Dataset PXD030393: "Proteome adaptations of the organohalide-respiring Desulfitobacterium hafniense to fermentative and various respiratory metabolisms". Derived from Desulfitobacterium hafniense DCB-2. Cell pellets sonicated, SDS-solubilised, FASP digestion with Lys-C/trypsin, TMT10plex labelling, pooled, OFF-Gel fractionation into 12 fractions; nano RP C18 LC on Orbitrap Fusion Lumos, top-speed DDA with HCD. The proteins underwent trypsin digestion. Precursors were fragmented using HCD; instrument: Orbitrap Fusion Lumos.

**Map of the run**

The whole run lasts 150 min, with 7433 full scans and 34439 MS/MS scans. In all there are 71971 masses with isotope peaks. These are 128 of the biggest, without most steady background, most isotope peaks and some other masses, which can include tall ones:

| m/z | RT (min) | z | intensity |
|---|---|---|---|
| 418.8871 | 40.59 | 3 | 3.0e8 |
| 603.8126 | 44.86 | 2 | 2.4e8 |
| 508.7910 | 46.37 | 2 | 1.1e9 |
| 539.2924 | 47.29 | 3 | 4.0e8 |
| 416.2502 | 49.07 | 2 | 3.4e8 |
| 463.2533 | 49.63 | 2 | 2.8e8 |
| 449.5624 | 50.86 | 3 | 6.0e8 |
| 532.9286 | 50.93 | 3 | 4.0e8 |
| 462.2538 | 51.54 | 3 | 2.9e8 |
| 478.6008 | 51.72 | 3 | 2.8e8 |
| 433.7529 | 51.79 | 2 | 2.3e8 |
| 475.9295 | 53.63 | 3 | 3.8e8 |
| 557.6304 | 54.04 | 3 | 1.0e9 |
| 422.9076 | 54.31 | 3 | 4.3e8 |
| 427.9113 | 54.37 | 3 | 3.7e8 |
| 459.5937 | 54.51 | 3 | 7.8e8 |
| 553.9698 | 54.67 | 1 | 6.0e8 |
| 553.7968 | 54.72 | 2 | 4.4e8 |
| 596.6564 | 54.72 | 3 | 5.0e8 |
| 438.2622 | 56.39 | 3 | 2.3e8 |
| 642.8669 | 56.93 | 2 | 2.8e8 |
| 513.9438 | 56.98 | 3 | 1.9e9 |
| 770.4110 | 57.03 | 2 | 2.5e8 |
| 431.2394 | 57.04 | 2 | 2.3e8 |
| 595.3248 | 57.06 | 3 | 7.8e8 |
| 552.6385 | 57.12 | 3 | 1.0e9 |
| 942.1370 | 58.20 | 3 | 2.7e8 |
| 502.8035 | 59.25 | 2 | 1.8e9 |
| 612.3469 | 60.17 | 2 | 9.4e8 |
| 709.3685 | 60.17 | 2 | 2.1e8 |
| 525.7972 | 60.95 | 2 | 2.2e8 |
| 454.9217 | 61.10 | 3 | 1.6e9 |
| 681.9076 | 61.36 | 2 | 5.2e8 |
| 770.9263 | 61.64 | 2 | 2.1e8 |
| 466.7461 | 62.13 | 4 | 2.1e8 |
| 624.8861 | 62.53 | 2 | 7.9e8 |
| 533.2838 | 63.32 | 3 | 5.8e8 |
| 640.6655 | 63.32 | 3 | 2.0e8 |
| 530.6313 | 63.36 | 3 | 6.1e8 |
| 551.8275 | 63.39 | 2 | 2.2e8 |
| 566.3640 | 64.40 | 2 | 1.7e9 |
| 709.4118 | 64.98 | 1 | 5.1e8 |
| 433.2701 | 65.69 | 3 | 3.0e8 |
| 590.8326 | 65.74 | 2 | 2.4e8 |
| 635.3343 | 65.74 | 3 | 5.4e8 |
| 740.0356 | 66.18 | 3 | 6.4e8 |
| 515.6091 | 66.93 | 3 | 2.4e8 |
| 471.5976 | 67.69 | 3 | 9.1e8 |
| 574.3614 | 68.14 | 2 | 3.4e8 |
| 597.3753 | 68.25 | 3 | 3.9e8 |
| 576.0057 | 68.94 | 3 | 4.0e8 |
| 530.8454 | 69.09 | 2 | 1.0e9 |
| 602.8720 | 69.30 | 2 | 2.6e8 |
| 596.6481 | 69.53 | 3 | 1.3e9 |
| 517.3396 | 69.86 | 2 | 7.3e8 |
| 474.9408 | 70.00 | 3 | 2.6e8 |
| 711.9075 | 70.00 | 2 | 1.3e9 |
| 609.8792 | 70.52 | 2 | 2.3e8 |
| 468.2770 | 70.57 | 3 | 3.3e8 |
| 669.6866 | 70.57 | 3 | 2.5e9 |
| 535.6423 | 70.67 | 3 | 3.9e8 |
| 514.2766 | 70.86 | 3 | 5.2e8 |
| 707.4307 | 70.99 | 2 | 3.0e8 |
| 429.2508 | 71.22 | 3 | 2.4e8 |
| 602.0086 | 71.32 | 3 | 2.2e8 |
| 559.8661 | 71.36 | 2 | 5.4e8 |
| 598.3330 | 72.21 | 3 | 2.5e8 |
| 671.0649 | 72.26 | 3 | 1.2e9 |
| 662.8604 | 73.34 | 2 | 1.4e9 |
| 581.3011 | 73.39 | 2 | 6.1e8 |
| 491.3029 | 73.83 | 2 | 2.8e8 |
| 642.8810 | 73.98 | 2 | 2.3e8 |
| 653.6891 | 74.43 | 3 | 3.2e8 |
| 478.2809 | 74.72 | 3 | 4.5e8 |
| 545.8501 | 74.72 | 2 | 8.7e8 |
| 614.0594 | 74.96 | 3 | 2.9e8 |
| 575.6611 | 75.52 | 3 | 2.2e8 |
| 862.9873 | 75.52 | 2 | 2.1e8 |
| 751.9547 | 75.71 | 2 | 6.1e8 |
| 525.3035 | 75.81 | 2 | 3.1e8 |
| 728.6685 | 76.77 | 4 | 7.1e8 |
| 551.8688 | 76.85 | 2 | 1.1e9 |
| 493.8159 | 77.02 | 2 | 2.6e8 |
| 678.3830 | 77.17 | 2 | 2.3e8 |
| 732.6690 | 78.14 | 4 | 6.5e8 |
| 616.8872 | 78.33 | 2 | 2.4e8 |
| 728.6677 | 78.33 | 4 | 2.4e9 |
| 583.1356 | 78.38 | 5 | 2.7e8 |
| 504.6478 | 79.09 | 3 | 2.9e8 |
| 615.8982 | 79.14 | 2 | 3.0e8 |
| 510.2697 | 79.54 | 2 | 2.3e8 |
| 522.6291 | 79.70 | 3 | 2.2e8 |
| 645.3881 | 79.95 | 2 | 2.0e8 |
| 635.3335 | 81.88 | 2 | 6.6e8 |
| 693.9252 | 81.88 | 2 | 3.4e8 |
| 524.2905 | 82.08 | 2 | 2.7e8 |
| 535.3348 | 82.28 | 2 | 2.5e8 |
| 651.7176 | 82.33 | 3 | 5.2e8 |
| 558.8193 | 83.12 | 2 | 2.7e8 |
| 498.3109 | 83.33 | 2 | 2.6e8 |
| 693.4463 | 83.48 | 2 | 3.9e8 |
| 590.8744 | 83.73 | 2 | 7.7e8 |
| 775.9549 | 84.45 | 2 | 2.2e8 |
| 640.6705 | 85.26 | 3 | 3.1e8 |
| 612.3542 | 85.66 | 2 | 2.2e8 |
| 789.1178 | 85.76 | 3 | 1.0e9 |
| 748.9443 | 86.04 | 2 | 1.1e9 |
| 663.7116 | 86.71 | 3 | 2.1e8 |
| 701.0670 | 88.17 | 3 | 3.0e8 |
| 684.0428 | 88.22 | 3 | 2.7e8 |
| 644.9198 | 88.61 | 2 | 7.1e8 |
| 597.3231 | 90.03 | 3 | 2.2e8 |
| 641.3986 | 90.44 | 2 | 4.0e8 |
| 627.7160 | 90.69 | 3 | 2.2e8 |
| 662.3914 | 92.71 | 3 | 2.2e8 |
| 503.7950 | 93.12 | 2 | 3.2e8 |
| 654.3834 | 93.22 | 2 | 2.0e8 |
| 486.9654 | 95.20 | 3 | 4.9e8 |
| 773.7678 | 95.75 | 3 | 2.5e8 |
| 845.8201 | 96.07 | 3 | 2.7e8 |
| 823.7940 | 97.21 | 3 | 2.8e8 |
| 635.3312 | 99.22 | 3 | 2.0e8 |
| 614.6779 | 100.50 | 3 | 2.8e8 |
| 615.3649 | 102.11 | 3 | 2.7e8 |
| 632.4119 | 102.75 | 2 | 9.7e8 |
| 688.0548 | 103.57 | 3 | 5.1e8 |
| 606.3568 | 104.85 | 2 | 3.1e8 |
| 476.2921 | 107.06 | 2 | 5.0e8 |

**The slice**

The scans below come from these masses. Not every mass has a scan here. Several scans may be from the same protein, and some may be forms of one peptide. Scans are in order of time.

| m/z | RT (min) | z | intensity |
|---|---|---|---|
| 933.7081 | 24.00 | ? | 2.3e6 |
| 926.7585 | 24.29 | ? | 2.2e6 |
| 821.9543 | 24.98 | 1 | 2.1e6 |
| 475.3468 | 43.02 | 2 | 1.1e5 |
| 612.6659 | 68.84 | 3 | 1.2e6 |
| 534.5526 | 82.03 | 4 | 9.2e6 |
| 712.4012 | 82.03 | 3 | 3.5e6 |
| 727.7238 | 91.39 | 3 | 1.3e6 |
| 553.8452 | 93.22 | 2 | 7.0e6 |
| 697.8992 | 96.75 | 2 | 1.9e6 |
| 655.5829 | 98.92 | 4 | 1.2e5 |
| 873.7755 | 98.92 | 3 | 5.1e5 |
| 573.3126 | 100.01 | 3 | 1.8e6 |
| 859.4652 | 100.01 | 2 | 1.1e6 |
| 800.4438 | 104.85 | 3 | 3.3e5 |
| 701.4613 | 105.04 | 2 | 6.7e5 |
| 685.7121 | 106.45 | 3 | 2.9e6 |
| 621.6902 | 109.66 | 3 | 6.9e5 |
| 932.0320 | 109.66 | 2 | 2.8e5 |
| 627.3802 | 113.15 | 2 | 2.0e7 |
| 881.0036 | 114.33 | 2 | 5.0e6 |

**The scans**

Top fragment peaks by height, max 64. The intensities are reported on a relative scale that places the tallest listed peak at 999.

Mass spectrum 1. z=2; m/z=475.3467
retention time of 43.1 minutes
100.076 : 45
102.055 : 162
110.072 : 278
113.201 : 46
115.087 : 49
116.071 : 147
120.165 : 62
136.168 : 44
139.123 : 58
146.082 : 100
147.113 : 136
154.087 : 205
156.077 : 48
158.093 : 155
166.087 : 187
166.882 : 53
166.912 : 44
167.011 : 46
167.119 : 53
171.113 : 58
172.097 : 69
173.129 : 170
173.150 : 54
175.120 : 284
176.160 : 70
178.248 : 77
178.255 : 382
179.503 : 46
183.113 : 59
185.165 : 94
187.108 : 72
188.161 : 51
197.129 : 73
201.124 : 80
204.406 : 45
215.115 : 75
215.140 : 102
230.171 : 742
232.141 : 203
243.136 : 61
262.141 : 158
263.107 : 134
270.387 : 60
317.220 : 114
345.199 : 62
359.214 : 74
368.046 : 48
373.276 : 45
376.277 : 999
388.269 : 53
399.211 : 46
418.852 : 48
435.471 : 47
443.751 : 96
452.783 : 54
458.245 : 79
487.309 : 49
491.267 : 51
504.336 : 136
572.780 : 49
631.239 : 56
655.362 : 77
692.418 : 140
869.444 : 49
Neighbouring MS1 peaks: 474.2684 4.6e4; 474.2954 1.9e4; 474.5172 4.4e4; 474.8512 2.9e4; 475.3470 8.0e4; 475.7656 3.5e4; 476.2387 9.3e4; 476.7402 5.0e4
Peptide candidates: no peptide assigned

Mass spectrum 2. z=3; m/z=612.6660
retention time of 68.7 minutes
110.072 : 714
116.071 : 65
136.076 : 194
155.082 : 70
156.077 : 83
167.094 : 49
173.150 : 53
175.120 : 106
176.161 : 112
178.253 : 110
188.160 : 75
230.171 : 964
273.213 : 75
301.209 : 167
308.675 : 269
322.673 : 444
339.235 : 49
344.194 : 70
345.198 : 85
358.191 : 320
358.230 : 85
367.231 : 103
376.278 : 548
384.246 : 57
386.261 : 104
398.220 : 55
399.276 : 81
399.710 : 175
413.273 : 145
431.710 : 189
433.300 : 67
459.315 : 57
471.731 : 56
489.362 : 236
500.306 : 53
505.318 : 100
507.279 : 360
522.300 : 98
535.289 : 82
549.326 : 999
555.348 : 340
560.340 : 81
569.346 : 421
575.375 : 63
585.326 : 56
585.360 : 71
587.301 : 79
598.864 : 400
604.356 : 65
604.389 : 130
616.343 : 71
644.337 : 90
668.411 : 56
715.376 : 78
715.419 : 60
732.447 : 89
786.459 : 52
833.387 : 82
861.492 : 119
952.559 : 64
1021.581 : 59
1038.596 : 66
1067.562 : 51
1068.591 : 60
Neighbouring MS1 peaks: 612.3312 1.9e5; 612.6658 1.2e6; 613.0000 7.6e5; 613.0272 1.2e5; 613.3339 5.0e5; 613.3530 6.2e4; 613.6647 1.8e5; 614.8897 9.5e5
Peptide candidates:
#1 (tmt)-YGGHAM(ox)LEQDLK(tmt): 99%
Source protein: Acetylglutamate kinase (argB, B8FWU9)
Interpreted peaks:
immonium H: 110.072
immonium Y: 136.076
whole tag: 230.171
b4^2: 322.673
b5^2: 358.191
y1: 376.278
b6^2: 431.710
y2: 489.362
b3: 507.279
y3: 604.389
a4: 616.343
b4: 644.337
b5: 715.376
y4-17: 715.419
y4: 732.447
y5: 861.492

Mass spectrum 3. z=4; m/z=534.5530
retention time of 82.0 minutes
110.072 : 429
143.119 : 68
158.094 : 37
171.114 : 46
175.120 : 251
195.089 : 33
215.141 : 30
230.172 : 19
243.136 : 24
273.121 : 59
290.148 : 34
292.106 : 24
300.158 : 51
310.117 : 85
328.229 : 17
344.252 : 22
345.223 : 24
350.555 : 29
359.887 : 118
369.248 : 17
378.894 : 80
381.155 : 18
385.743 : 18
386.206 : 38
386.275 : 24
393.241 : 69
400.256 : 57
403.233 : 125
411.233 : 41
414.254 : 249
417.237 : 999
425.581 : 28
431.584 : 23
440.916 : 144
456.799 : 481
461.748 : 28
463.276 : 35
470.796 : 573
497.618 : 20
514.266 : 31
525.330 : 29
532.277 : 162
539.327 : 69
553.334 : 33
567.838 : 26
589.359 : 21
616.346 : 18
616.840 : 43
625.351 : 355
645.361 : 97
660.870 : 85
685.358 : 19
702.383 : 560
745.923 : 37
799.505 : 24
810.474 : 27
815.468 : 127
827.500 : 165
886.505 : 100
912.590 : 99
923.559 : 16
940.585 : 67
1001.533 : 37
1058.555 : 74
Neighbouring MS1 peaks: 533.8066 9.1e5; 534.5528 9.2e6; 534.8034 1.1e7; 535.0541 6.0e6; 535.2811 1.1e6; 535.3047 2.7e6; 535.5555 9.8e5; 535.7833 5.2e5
Peptide candidates:
#1 (tmt)-RPSLSGIHGDALGLELDR: 99%
Source protein: Dihydrolipoyl dehydrogenase (Dhaf_4074, B8FT67)
Interpreted peaks:
immonium H: 110.072
int(GI-28): 143.119
y1-17: 158.094
int(GI): 171.114
y1: 175.120
int(HG): 195.089
int(LE-28): 215.141
whole tag: 230.172
int(LE): 243.136
y2-17: 273.121
y2: 290.148
int(DAL): 300.158
int(HGD): 310.117
b8^3: 359.887
b9^3: 378.894
int(HGDA): 381.155
b5^2: 385.743
y3-17: 386.206
b1: 386.275
y3: 403.233
b6^2: 414.254
b10^3: 417.237
b11^3: 440.916
b7^2: 470.796
b13^3: 497.618
y4-18: 514.266
y4: 532.277
b8^2: 539.327
b3-17: 553.334
b9^2: 567.838
b10-18^2: 616.346
b10-17^2: 616.840
b10^2: 625.351
y5: 645.361
b11^2: 660.870
y6-17: 685.358
y6: 702.383
b13^2: 745.923
a6: 799.505
b6-17: 810.474
y7: 815.468
b6: 827.500
y8: 886.505
a7: 912.590
b7-17: 923.559
b7: 940.585
y9: 1001.533
y10: 1058.555

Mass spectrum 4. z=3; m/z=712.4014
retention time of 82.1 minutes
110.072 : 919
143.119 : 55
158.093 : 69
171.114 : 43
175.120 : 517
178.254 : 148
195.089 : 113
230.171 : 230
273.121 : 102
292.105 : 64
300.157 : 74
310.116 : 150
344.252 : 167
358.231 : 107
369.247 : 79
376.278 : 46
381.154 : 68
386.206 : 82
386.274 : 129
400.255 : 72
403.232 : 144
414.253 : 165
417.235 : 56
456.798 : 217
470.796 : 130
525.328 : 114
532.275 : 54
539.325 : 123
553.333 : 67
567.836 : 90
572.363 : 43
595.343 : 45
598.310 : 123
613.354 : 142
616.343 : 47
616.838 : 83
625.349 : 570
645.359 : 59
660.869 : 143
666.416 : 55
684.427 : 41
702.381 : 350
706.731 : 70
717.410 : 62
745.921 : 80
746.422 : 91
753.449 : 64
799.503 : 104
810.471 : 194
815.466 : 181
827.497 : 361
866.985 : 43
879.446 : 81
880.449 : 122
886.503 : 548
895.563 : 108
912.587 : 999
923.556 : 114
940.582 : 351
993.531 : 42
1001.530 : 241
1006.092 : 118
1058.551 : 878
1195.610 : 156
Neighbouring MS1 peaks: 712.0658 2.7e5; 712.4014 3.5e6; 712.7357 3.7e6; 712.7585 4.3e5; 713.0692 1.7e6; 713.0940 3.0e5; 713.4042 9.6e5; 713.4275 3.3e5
Same neutral mass as scan 3, in a different charge state and at about the same time. Shared peaks include scan 3's y3, y4, y5, y6, y7, y8, y9 and y10.
Peptide candidates:
#1 (tmt)-RPSLSGIHGDALGLELDR: 99%
Source protein: Dihydrolipoyl dehydrogenase (Dhaf_4074, B8FT67)
Interpreted peaks:
immonium H: 110.072
int(GI-28): 143.119
y1-17: 158.093
int(GI): 171.114
y1: 175.120
int(HG): 195.089
whole tag: 230.171
y2-17: 273.121
int(DAL): 300.157
int(HGD): 310.116
int(HGDA): 381.154
y3-17: 386.206
b1: 386.274
y3: 403.232
b6^2: 414.253
b7^2: 470.796
y4: 532.275
b8^2: 539.325
b3-17: 553.333
b9^2: 567.836
y11^2: 598.310
b10-18^2: 616.343
b10-17^2: 616.838
b10^2: 625.349
y5: 645.359
b11^2: 660.869
b4-17: 666.416
y6: 702.381
precursor-17^3: 706.731
b12^2: 717.410
b13^2: 745.921
b13^2 iso1: 746.422
b5-17: 753.449
a6: 799.503
b6-17: 810.471
y7: 815.466
b6: 827.497
b15^2: 866.985
y8: 886.503
a7: 912.587
b7-17: 923.556
b7: 940.582
y9: 1001.530
y10: 1058.551
y11: 1195.610

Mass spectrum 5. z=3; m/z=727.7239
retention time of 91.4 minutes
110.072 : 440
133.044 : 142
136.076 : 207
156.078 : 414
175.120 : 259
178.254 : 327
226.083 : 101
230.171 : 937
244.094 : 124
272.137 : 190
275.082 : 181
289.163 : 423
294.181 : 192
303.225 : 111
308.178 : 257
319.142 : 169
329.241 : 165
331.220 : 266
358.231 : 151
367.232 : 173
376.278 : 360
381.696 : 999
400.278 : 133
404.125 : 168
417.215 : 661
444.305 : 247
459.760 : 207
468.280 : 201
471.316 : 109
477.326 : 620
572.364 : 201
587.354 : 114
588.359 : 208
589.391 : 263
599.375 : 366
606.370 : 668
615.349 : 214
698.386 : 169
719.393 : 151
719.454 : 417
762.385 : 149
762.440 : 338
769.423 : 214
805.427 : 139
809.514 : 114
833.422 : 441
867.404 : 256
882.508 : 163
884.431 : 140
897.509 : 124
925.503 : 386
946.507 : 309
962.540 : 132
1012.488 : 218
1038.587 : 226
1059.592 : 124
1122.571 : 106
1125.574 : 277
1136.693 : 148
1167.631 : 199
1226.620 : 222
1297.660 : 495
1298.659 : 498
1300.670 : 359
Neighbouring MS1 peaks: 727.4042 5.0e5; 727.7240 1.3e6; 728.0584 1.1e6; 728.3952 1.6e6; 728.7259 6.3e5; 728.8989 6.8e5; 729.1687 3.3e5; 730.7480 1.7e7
Peptide candidates:
#1 (tmt)-HTFM(ox)AILC(cam)NEIETK(tmt): 99%
Source protein: ATPase AAA-type core domain-containing protein (Dhaf_4680, B8FXS6)
Interpreted peaks:
immonium H: 110.072
immonium C(cam): 133.044
whole tag: 230.171
b3^2: 308.178
b1: 367.232
y1: 376.278
b4^2: 381.696
int(C(cam)NE): 404.125
b5^2: 417.215
b2: 468.280
y2: 477.326
a3: 587.354
y3-18: 588.359
y3: 606.370
b3: 615.349
b4-64: 698.386
y4: 719.454
b4: 762.385
b5-64: 769.423
a5: 805.427
b5: 833.422
b6-64: 882.508
b6: 946.507
y6: 962.540
b7: 1059.592
y7: 1122.571

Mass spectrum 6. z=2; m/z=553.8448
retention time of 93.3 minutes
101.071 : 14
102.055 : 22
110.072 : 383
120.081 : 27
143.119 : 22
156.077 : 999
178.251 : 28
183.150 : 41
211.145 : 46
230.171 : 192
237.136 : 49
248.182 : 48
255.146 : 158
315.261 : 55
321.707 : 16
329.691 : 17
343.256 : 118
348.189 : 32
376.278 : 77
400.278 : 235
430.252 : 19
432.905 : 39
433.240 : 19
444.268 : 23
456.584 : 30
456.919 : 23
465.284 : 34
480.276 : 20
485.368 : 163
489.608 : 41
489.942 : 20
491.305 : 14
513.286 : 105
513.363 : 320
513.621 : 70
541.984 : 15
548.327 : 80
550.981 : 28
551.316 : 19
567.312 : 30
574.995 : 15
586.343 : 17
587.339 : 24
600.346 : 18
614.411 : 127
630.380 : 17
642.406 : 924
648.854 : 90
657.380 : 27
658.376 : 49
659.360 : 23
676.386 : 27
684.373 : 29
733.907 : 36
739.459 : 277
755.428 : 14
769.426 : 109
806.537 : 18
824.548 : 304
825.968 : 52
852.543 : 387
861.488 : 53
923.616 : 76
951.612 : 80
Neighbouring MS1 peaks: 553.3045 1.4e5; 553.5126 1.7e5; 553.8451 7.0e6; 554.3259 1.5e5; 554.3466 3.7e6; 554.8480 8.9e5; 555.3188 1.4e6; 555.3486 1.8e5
Peptide candidates:
#1 (tmt)-LGIEPLVH: 99%
Source protein: Methylenetetrahydrofolate reductase (Dhaf_0077, B8FY41)
Interpreted peaks:
immonium E: 102.055
immonium H: 110.072
y1: 156.077
int(PL-28): 183.150
int(PL): 211.145
whole tag: 230.171
y2-18: 237.136
y2: 255.146
a1: 315.261
b1: 343.256
b2: 400.278
y4: 465.284
a3: 485.368
b3: 513.363
a4: 614.411
b4: 642.406
b5: 739.459
a6: 824.548
b6: 852.543
a7: 923.616
b7: 951.612

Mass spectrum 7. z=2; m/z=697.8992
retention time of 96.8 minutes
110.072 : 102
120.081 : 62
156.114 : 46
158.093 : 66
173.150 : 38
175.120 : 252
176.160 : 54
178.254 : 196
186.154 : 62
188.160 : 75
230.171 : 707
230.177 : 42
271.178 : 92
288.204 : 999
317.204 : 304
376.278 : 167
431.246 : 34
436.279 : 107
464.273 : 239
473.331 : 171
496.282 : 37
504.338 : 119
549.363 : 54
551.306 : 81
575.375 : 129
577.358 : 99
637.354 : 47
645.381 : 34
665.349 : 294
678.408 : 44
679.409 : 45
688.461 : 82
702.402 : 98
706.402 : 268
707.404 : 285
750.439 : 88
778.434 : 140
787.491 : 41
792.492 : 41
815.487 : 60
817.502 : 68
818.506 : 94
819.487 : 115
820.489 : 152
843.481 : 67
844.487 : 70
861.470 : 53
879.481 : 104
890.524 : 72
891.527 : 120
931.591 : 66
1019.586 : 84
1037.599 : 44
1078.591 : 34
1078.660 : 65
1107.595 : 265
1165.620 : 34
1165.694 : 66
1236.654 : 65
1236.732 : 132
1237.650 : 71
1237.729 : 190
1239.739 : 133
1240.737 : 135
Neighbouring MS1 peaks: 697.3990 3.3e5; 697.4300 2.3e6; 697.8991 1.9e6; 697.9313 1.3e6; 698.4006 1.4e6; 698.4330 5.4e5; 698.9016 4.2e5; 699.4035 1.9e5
Peptide candidates:
#1 (tmt)-SFSNITLDLR: 99%
Source protein: ATPase AAA-type core domain-containing protein (Dhaf_4680, B8FXS6)
Interpreted peaks:
immonium F: 120.081
y1-17: 158.093
y1: 175.120
whole tag: 230.171
y2-17: 271.178
y2: 288.204
b1: 317.204
a2: 436.279
b2: 464.273
b3: 551.306
a4: 637.354
b4: 665.349
a5: 750.439
b5: 778.434
y7: 844.487
b6-18: 861.470
b6: 879.481
y9: 1078.591
b8: 1107.595

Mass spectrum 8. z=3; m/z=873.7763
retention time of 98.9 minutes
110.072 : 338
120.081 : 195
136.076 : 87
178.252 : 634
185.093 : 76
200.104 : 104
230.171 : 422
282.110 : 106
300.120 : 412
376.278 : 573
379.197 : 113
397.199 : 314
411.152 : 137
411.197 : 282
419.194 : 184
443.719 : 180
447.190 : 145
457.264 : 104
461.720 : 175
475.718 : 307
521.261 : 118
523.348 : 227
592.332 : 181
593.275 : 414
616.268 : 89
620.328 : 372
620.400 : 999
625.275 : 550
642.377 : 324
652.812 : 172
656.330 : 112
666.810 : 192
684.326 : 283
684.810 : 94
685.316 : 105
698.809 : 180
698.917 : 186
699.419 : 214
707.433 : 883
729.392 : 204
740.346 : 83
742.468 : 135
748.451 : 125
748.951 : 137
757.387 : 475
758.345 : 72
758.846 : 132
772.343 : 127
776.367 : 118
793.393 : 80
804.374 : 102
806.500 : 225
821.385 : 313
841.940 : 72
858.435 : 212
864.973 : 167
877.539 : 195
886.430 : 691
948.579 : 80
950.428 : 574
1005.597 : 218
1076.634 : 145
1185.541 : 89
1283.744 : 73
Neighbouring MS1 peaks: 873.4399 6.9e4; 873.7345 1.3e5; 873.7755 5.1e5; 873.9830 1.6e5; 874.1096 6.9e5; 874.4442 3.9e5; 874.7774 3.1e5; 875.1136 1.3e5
Peptide candidates:
#1 (tmt)-GM(ox)SYHQ(deam)PSDFFAGAAVSPFK(tmt): 99%
Source protein: Methylenetetrahydrofolate reductase (Dhaf_0077, B8FY41)
Interpreted peaks:
immonium H: 110.072
immonium F: 120.081
immonium Y: 136.076
int(PS): 185.093
int(AGA): 200.104
whole tag: 230.171
int(PSD-18): 282.110
int(PSD): 300.120
y1: 376.278
b5^2: 411.197
int(PSDF): 447.190
b3-64: 457.264
b6^2: 475.718
b3: 521.261
y2: 523.348
b9-18^2: 616.268
b4-64: 620.328
y3: 620.400
b9^2: 625.275
a4: 656.330
b4: 684.326
b10^2: 698.809
y4: 707.433
b5-64: 757.387
b11^2: 772.343
a5: 793.393
y5: 806.500
b5: 821.385
y6: 877.539
b6-64: 886.430
y7: 948.579
b6: 950.428
y8: 1005.597
y9: 1076.634
b9-64: 1185.541

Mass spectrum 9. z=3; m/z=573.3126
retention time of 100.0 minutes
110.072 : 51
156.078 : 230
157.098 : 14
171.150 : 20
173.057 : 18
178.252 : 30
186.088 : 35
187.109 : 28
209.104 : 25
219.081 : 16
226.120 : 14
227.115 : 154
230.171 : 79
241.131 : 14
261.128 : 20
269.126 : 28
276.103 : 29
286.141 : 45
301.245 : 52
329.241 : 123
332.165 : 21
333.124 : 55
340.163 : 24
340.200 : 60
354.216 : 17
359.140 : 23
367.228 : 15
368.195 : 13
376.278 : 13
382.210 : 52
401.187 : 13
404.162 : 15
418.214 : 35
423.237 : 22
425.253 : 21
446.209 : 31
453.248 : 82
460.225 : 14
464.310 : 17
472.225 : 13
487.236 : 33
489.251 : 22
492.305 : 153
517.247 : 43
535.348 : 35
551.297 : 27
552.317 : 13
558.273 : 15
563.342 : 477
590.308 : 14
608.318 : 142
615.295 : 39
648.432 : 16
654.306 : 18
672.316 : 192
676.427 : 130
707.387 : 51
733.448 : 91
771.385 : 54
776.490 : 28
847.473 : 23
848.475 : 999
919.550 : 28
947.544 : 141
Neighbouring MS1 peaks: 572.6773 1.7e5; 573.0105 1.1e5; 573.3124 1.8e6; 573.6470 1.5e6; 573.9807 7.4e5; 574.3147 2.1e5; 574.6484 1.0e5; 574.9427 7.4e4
Peptide candidates:
#1 (tmt)-VYALGDVVGGAM(ox)LAH: 99%
Source protein: Dihydrolipoyl dehydrogenase (Dhaf_4074, B8FT67)
Interpreted peaks:
immonium H: 110.072
y1: 156.078
int(VG): 157.098
int(GD): 173.057
int(GGA): 186.088
y2-18: 209.104
int(AM(ox)): 219.081
y2: 227.115
whole tag: 230.171
int(M(ox)L): 261.128
int(GAM(ox)): 276.103
int(LGD): 286.141
a1: 301.245
b1: 329.241
int(AM(ox)L): 332.165
int(GGAM(ox)): 333.124
y3: 340.200
y4-64: 423.237
a2: 464.310
y4: 487.236
b2: 492.305
a3: 535.348
y6-64: 551.297
y5: 558.273
b3: 563.342
y7-64: 608.318
y6: 615.295
a4: 648.432
y7: 672.316
b4: 676.427
y8-64: 707.387
b5: 733.448
y8: 771.385
b6: 848.475
a7: 919.550
b7: 947.544

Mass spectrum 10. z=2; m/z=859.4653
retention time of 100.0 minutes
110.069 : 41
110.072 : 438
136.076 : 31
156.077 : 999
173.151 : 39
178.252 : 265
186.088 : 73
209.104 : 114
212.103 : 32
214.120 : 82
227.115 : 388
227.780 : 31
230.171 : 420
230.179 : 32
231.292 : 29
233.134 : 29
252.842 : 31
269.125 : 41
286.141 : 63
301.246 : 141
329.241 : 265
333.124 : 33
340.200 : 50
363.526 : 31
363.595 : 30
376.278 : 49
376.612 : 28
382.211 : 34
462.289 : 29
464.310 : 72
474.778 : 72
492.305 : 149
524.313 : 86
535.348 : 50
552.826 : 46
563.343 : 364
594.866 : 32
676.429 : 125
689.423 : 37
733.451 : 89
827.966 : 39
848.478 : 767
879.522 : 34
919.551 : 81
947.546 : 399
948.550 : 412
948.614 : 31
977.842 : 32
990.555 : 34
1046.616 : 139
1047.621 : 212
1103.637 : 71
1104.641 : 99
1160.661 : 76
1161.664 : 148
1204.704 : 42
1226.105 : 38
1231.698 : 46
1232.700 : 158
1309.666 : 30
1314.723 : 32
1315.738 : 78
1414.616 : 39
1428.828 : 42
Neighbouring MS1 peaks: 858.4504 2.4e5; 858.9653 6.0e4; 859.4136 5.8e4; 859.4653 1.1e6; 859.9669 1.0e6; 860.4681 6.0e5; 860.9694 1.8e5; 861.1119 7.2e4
Same neutral mass as scan 9, in a different charge state and at about the same time. Shared peaks include that scan's b3, b4, b5, b6, b7, y1, y2 and y3.
Peptide candidates:
#1 (tmt)-VYALGDVVGGAM(ox)LAH: 99%
Source protein: Dihydrolipoyl dehydrogenase (Dhaf_4074, B8FT67)
Interpreted peaks:
immonium H: 110.072
immonium Y: 136.076
y1: 156.077
int(GGA): 186.088
y2-18: 209.104
int(VGG): 214.120
y2: 227.115
whole tag: 230.171
int(LGD): 286.141
a1: 301.246
b1: 329.241
int(GGAM(ox)): 333.124
y3: 340.200
a2: 464.310
b2: 492.305
a3: 535.348
b3: 563.343
b4: 676.429
b5: 733.451
b6: 848.478
a7: 919.551
b7: 947.546
b7 iso1: 948.550
b8: 1046.616
b9: 1103.637
b10: 1160.661
b11: 1231.698

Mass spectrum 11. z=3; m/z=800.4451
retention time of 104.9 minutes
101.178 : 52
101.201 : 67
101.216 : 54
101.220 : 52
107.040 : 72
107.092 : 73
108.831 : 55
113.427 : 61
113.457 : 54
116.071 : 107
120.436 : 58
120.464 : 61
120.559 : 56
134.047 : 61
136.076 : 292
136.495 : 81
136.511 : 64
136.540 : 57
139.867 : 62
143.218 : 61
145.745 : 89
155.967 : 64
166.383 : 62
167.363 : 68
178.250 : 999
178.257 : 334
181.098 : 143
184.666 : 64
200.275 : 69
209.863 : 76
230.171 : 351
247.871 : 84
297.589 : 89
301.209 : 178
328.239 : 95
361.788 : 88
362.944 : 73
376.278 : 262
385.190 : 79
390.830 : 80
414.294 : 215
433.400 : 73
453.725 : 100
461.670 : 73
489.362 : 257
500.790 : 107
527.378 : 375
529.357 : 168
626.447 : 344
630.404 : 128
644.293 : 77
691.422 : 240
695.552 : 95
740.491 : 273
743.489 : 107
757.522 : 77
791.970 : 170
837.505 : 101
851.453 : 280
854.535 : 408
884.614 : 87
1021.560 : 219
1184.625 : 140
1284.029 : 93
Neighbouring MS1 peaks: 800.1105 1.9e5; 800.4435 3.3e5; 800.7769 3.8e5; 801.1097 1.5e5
Peptide candidates:
#1 (tmt)-AILVNNPTYYGIC(cam)SDLK(tmt): 99%
Source protein: Orn/Lys/Arg decarboxylase major region (Dhaf_0181, B8FZG6)
Interpreted peaks:
immonium Y: 136.076
whole tag: 230.171
b1: 301.209
y1: 376.278
b2: 414.294
y2: 489.362
b3: 527.378
b4: 626.447
y4: 691.422
b5: 740.491
b6-17: 837.505
y5: 851.453
b6: 854.535
y7: 1021.560
y8: 1184.625

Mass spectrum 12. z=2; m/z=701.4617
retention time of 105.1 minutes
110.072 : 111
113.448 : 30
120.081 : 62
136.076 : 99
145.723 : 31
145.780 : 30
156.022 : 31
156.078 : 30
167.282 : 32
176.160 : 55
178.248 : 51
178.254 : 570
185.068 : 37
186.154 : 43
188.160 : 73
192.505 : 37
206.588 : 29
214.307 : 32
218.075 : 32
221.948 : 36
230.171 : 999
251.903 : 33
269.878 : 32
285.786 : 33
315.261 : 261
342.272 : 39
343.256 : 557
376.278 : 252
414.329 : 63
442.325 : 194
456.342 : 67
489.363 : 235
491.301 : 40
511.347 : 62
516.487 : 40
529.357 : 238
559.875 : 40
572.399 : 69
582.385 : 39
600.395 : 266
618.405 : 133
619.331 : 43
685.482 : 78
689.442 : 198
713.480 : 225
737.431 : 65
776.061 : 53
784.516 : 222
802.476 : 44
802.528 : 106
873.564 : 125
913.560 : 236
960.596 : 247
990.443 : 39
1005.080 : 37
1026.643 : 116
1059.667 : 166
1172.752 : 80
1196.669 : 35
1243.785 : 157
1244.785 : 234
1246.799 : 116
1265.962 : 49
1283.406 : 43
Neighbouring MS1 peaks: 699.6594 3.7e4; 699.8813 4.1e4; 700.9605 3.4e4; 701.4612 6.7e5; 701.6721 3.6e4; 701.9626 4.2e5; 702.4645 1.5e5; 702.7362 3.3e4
Peptide candidates:
#1 (tmt)-LVSALAEIK(tmt): 99%
Source protein: Orn/Lys/Arg decarboxylase major region (Dhaf_0181, B8FZG6)
Interpreted peaks:
whole tag: 230.171
a1: 315.261
b1: 343.256
y1: 376.278
a2: 414.329
b2: 442.325
y2: 489.363
b3-18: 511.347
b3: 529.357
a4: 572.399
b4-18: 582.385
b4: 600.395
y3: 618.405
a5: 685.482
y4: 689.442
b5: 713.480
b6: 784.516
y5: 802.528
y6: 873.564
b7: 913.560
y7: 960.596
b8: 1026.643
y8: 1059.667

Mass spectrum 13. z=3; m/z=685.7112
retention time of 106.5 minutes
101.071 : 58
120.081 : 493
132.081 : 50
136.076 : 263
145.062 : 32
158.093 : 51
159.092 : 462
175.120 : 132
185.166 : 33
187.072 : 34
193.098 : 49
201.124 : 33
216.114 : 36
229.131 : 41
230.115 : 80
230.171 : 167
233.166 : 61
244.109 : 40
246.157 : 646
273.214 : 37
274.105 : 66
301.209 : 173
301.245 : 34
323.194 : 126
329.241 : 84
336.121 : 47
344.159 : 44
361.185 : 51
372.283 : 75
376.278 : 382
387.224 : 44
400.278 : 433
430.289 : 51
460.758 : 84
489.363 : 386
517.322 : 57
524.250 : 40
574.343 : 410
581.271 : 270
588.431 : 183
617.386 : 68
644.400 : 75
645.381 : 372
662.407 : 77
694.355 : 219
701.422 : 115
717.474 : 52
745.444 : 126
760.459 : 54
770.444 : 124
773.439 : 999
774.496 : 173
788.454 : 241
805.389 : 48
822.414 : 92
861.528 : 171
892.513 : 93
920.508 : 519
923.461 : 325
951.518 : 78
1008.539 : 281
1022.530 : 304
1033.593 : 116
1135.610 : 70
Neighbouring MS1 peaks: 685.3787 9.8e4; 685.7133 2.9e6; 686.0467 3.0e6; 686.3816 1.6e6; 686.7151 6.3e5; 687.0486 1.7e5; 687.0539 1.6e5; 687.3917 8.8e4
Peptide candidates:
#1 (tmt)-VTSGAQFIVTQLGYDAR: 99%
Source protein: Methylenetetrahydrofolate reductase (Dhaf_0077, B8FY41)
Interpreted peaks:
immonium Q: 101.071
immonium F: 120.081
immonium Y: 136.076
int(SG): 145.062
y1-17: 158.093
y1: 175.120
int(DA): 187.072
int(VT): 201.124
y2-17: 229.131
int(TQ): 230.115
whole tag: 230.171
y2: 246.157
a1: 301.245
b1: 329.241
int(GYD): 336.121
y3-17: 344.159
y3: 361.185
b2: 430.289
b3: 517.322
y4: 524.250
b4: 574.343
y5: 581.271
a5: 617.386
b5: 645.381
y6: 694.355
a6: 745.444
b6: 773.439
y7-17: 805.389
y7: 822.414
a7: 892.513
b7: 920.508
y8: 923.461
y9: 1022.530
b8: 1033.593
y10: 1135.610
Probably co-isolated: (tmt)-AVPFGSYGWSGEVIK(tmt) (3+, m/z 685.72): y1 376.278, b2 400.278, y2 489.363, y3 588.431, b4 644.400, b5 701.422, y4 717.474, y5 774.496, b6 788.454, y6 861.528, b7 951.518, b8 1008.539

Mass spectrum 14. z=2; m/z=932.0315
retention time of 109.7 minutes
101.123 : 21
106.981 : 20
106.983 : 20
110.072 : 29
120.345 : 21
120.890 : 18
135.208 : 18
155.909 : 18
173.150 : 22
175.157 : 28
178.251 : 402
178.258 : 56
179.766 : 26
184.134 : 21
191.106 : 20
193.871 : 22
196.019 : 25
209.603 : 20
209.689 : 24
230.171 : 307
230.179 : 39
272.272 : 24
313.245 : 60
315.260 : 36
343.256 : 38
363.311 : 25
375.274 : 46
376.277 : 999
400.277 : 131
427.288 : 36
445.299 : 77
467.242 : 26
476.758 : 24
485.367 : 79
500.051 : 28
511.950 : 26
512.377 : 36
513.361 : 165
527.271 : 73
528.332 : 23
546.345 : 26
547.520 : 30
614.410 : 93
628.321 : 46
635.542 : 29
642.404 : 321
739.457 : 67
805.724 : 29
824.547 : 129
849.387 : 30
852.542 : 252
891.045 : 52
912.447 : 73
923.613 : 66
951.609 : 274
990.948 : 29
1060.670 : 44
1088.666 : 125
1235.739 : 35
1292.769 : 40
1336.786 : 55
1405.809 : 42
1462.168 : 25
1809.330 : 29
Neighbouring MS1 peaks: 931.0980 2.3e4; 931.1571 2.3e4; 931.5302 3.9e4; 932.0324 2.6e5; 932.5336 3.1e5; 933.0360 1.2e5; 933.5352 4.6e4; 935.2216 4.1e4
Compared with scan 6, this peptide measures about 756.37 Da heavier. Recurring here: scan 6's b1, b2, b3, b4, b5, b6 and b7. Moved by the same mass: scan 6's y1 to 912.447 (y5 here).
Peptide candidates:
#1 (tmt)-LGIEPLVHFTC(triox)K(tmt): 90%
Source protein: Methylenetetrahydrofolate reductase (Dhaf_0077, B8FY41)
Interpreted peaks:
immonium H: 110.072
whole tag: 230.171
a1: 315.260
b1: 343.256
y1: 376.277
b2: 400.277
a3: 485.367
b3: 513.361
y2: 527.271
a4: 614.410
y3: 628.321
b4: 642.404
b5: 739.457
a6: 824.547
b6: 852.542
y5: 912.447
a7: 923.613
b7: 951.609
a8: 1060.670
b8: 1088.666
b9: 1235.739
b10: 1336.786

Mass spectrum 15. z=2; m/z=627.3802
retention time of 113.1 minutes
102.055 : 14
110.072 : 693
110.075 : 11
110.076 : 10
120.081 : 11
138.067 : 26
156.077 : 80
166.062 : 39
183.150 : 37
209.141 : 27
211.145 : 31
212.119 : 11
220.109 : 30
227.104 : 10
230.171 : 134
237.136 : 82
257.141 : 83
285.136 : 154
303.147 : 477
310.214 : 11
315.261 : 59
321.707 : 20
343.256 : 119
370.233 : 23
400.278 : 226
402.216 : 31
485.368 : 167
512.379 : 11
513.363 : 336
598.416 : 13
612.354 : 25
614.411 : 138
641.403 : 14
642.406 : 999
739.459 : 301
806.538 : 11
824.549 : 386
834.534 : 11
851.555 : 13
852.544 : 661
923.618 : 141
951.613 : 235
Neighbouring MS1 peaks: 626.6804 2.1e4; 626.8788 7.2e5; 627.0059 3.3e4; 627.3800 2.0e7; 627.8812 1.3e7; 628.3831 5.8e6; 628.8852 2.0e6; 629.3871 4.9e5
Compared with scan 6, the neutral mass is about 147.07 Da heavier. The peaks in common include scan 6's b1, b2, b3, b4, b5, b6 and b7. Moved by the same mass: scan 6's y1 to 303.147 (y2 here), y2 to 402.216 (y3 here), y4 to 612.354 (y5 here).
Peptide candidates:
#1 (tmt)-LGIEPLVHF: 99%
Source protein: Methylenetetrahydrofolate reductase (Dhaf_0077, B8FY41)
Interpreted peaks:
immonium E: 102.055
immonium H: 110.072
immonium F: 120.081
int(PL-28): 183.150
int(VH-28): 209.141
int(PL): 211.145
int(EP): 227.104
whole tag: 230.171
int(VH): 237.136
y2-18: 285.136
y2: 303.147
int(PLV): 310.214
a1: 315.261
b1: 343.256
b2: 400.278
y3: 402.216
a3: 485.368
b3: 513.363
y5: 612.354
a4: 614.411
b4: 642.406
b5: 739.459
a6: 824.549
b6-18: 834.534
b6: 852.544
a7: 923.618
b7: 951.613

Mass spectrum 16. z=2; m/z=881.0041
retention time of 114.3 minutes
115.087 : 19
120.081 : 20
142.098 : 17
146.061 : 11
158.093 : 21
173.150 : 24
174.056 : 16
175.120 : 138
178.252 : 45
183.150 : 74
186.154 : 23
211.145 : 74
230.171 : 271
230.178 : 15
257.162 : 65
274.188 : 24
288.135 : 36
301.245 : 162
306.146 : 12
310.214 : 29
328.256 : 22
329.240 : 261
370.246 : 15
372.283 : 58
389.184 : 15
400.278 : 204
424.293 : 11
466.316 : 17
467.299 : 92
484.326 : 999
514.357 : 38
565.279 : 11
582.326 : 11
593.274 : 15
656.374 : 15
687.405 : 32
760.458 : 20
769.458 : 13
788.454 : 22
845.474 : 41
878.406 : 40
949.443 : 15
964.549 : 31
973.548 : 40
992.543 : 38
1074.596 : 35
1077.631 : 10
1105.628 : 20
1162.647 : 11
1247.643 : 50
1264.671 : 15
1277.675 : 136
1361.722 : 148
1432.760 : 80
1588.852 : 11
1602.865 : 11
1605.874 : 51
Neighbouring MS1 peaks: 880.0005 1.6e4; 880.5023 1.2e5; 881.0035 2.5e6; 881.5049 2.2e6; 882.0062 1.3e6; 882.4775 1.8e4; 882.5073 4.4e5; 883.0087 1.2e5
Peptide candidates: no reliable match

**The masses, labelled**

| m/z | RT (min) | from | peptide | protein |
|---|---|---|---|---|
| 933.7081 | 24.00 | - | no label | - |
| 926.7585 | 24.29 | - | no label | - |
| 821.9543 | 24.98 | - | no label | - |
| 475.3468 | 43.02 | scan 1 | no label | - |
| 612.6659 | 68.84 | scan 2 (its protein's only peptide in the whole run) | (tmt)-YGGHAM(ox)LEQDLK(tmt) | argB (rests on one peptide) |
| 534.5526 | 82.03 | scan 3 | (tmt)-RPSLSGIHGDALGLELDR | Dihydrolipoyl dehydrogenase (B8FT67) |
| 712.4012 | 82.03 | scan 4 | (tmt)-RPSLSGIHGDALGLELDR | Dihydrolipoyl dehydrogenase (B8FT67) |
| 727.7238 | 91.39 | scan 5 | (tmt)-HTFM(ox)AILC(cam)NEIETK(tmt) | ATPase AAA-type core domain-containing protein (B8FXS6) |
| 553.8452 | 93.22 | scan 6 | (tmt)-LGIEPLVH | Methylenetetrahydrofolate reductase (B8FY41) |
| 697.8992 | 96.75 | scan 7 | (tmt)-SFSNITLDLR | ATPase AAA-type core domain-containing protein (B8FXS6) |
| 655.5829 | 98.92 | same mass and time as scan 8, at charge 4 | (tmt)-GM(ox)SYHQ(deam)PSDFFAGAAVSPFK(tmt) | Methylenetetrahydrofolate reductase (B8FY41) |
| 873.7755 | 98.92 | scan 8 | (tmt)-GM(ox)SYHQ(deam)PSDFFAGAAVSPFK(tmt) | Methylenetetrahydrofolate reductase (B8FY41) |
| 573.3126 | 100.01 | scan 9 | (tmt)-VYALGDVVGGAM(ox)LAH | Dihydrolipoyl dehydrogenase (B8FT67) |
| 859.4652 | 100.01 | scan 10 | (tmt)-VYALGDVVGGAM(ox)LAH | Dihydrolipoyl dehydrogenase (B8FT67) |
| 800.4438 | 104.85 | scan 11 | (tmt)-AILVNNPTYYGIC(cam)SDLK(tmt) | Orn/Lys/Arg decarboxylase major region (B8FZG6) |
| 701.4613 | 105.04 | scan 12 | (tmt)-LVSALAEIK(tmt) | Orn/Lys/Arg decarboxylase major region (B8FZG6) |
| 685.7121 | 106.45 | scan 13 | (tmt)-VTSGAQFIVTQLGYDAR | Methylenetetrahydrofolate reductase (B8FY41) |
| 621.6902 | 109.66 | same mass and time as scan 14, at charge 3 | (tmt)-LGIEPLVHFTC(triox)K(tmt) | Methylenetetrahydrofolate reductase (B8FY41) |
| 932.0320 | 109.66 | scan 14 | (tmt)-LGIEPLVHFTC(triox)K(tmt) | Methylenetetrahydrofolate reductase (B8FY41) |
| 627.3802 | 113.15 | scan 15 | (tmt)-LGIEPLVHF | Methylenetetrahydrofolate reductase (B8FY41) |
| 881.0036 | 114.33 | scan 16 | no label | - |

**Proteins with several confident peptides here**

- Scans 3, 4, 9 and 10: 2 peptides of Dihydrolipoyl dehydrogenase (Dhaf_4074, B8FT67). These scans cover residues 270-287 and 303-317 of its 461 residues.
- Scans 5 and 7: 2 peptides of ATPase AAA-type core domain-containing protein (Dhaf_4680, B8FXS6). These scans cover residues 12-21 and 190-203 of its 458 residues.
- Scans 6, 8, 13, 14 and 15: 5 peptides of Methylenetetrahydrofolate reductase (Dhaf_0077, B8FY41). These scans cover residues 75-86, 153-172 and 189-205 of its 523 residues.
- Scans 11 and 12: 2 peptides of Orn/Lys/Arg decarboxylase major region (Dhaf_0181, B8FZG6). These scans cover residues 165-181 and 376-384 of its 483 residues.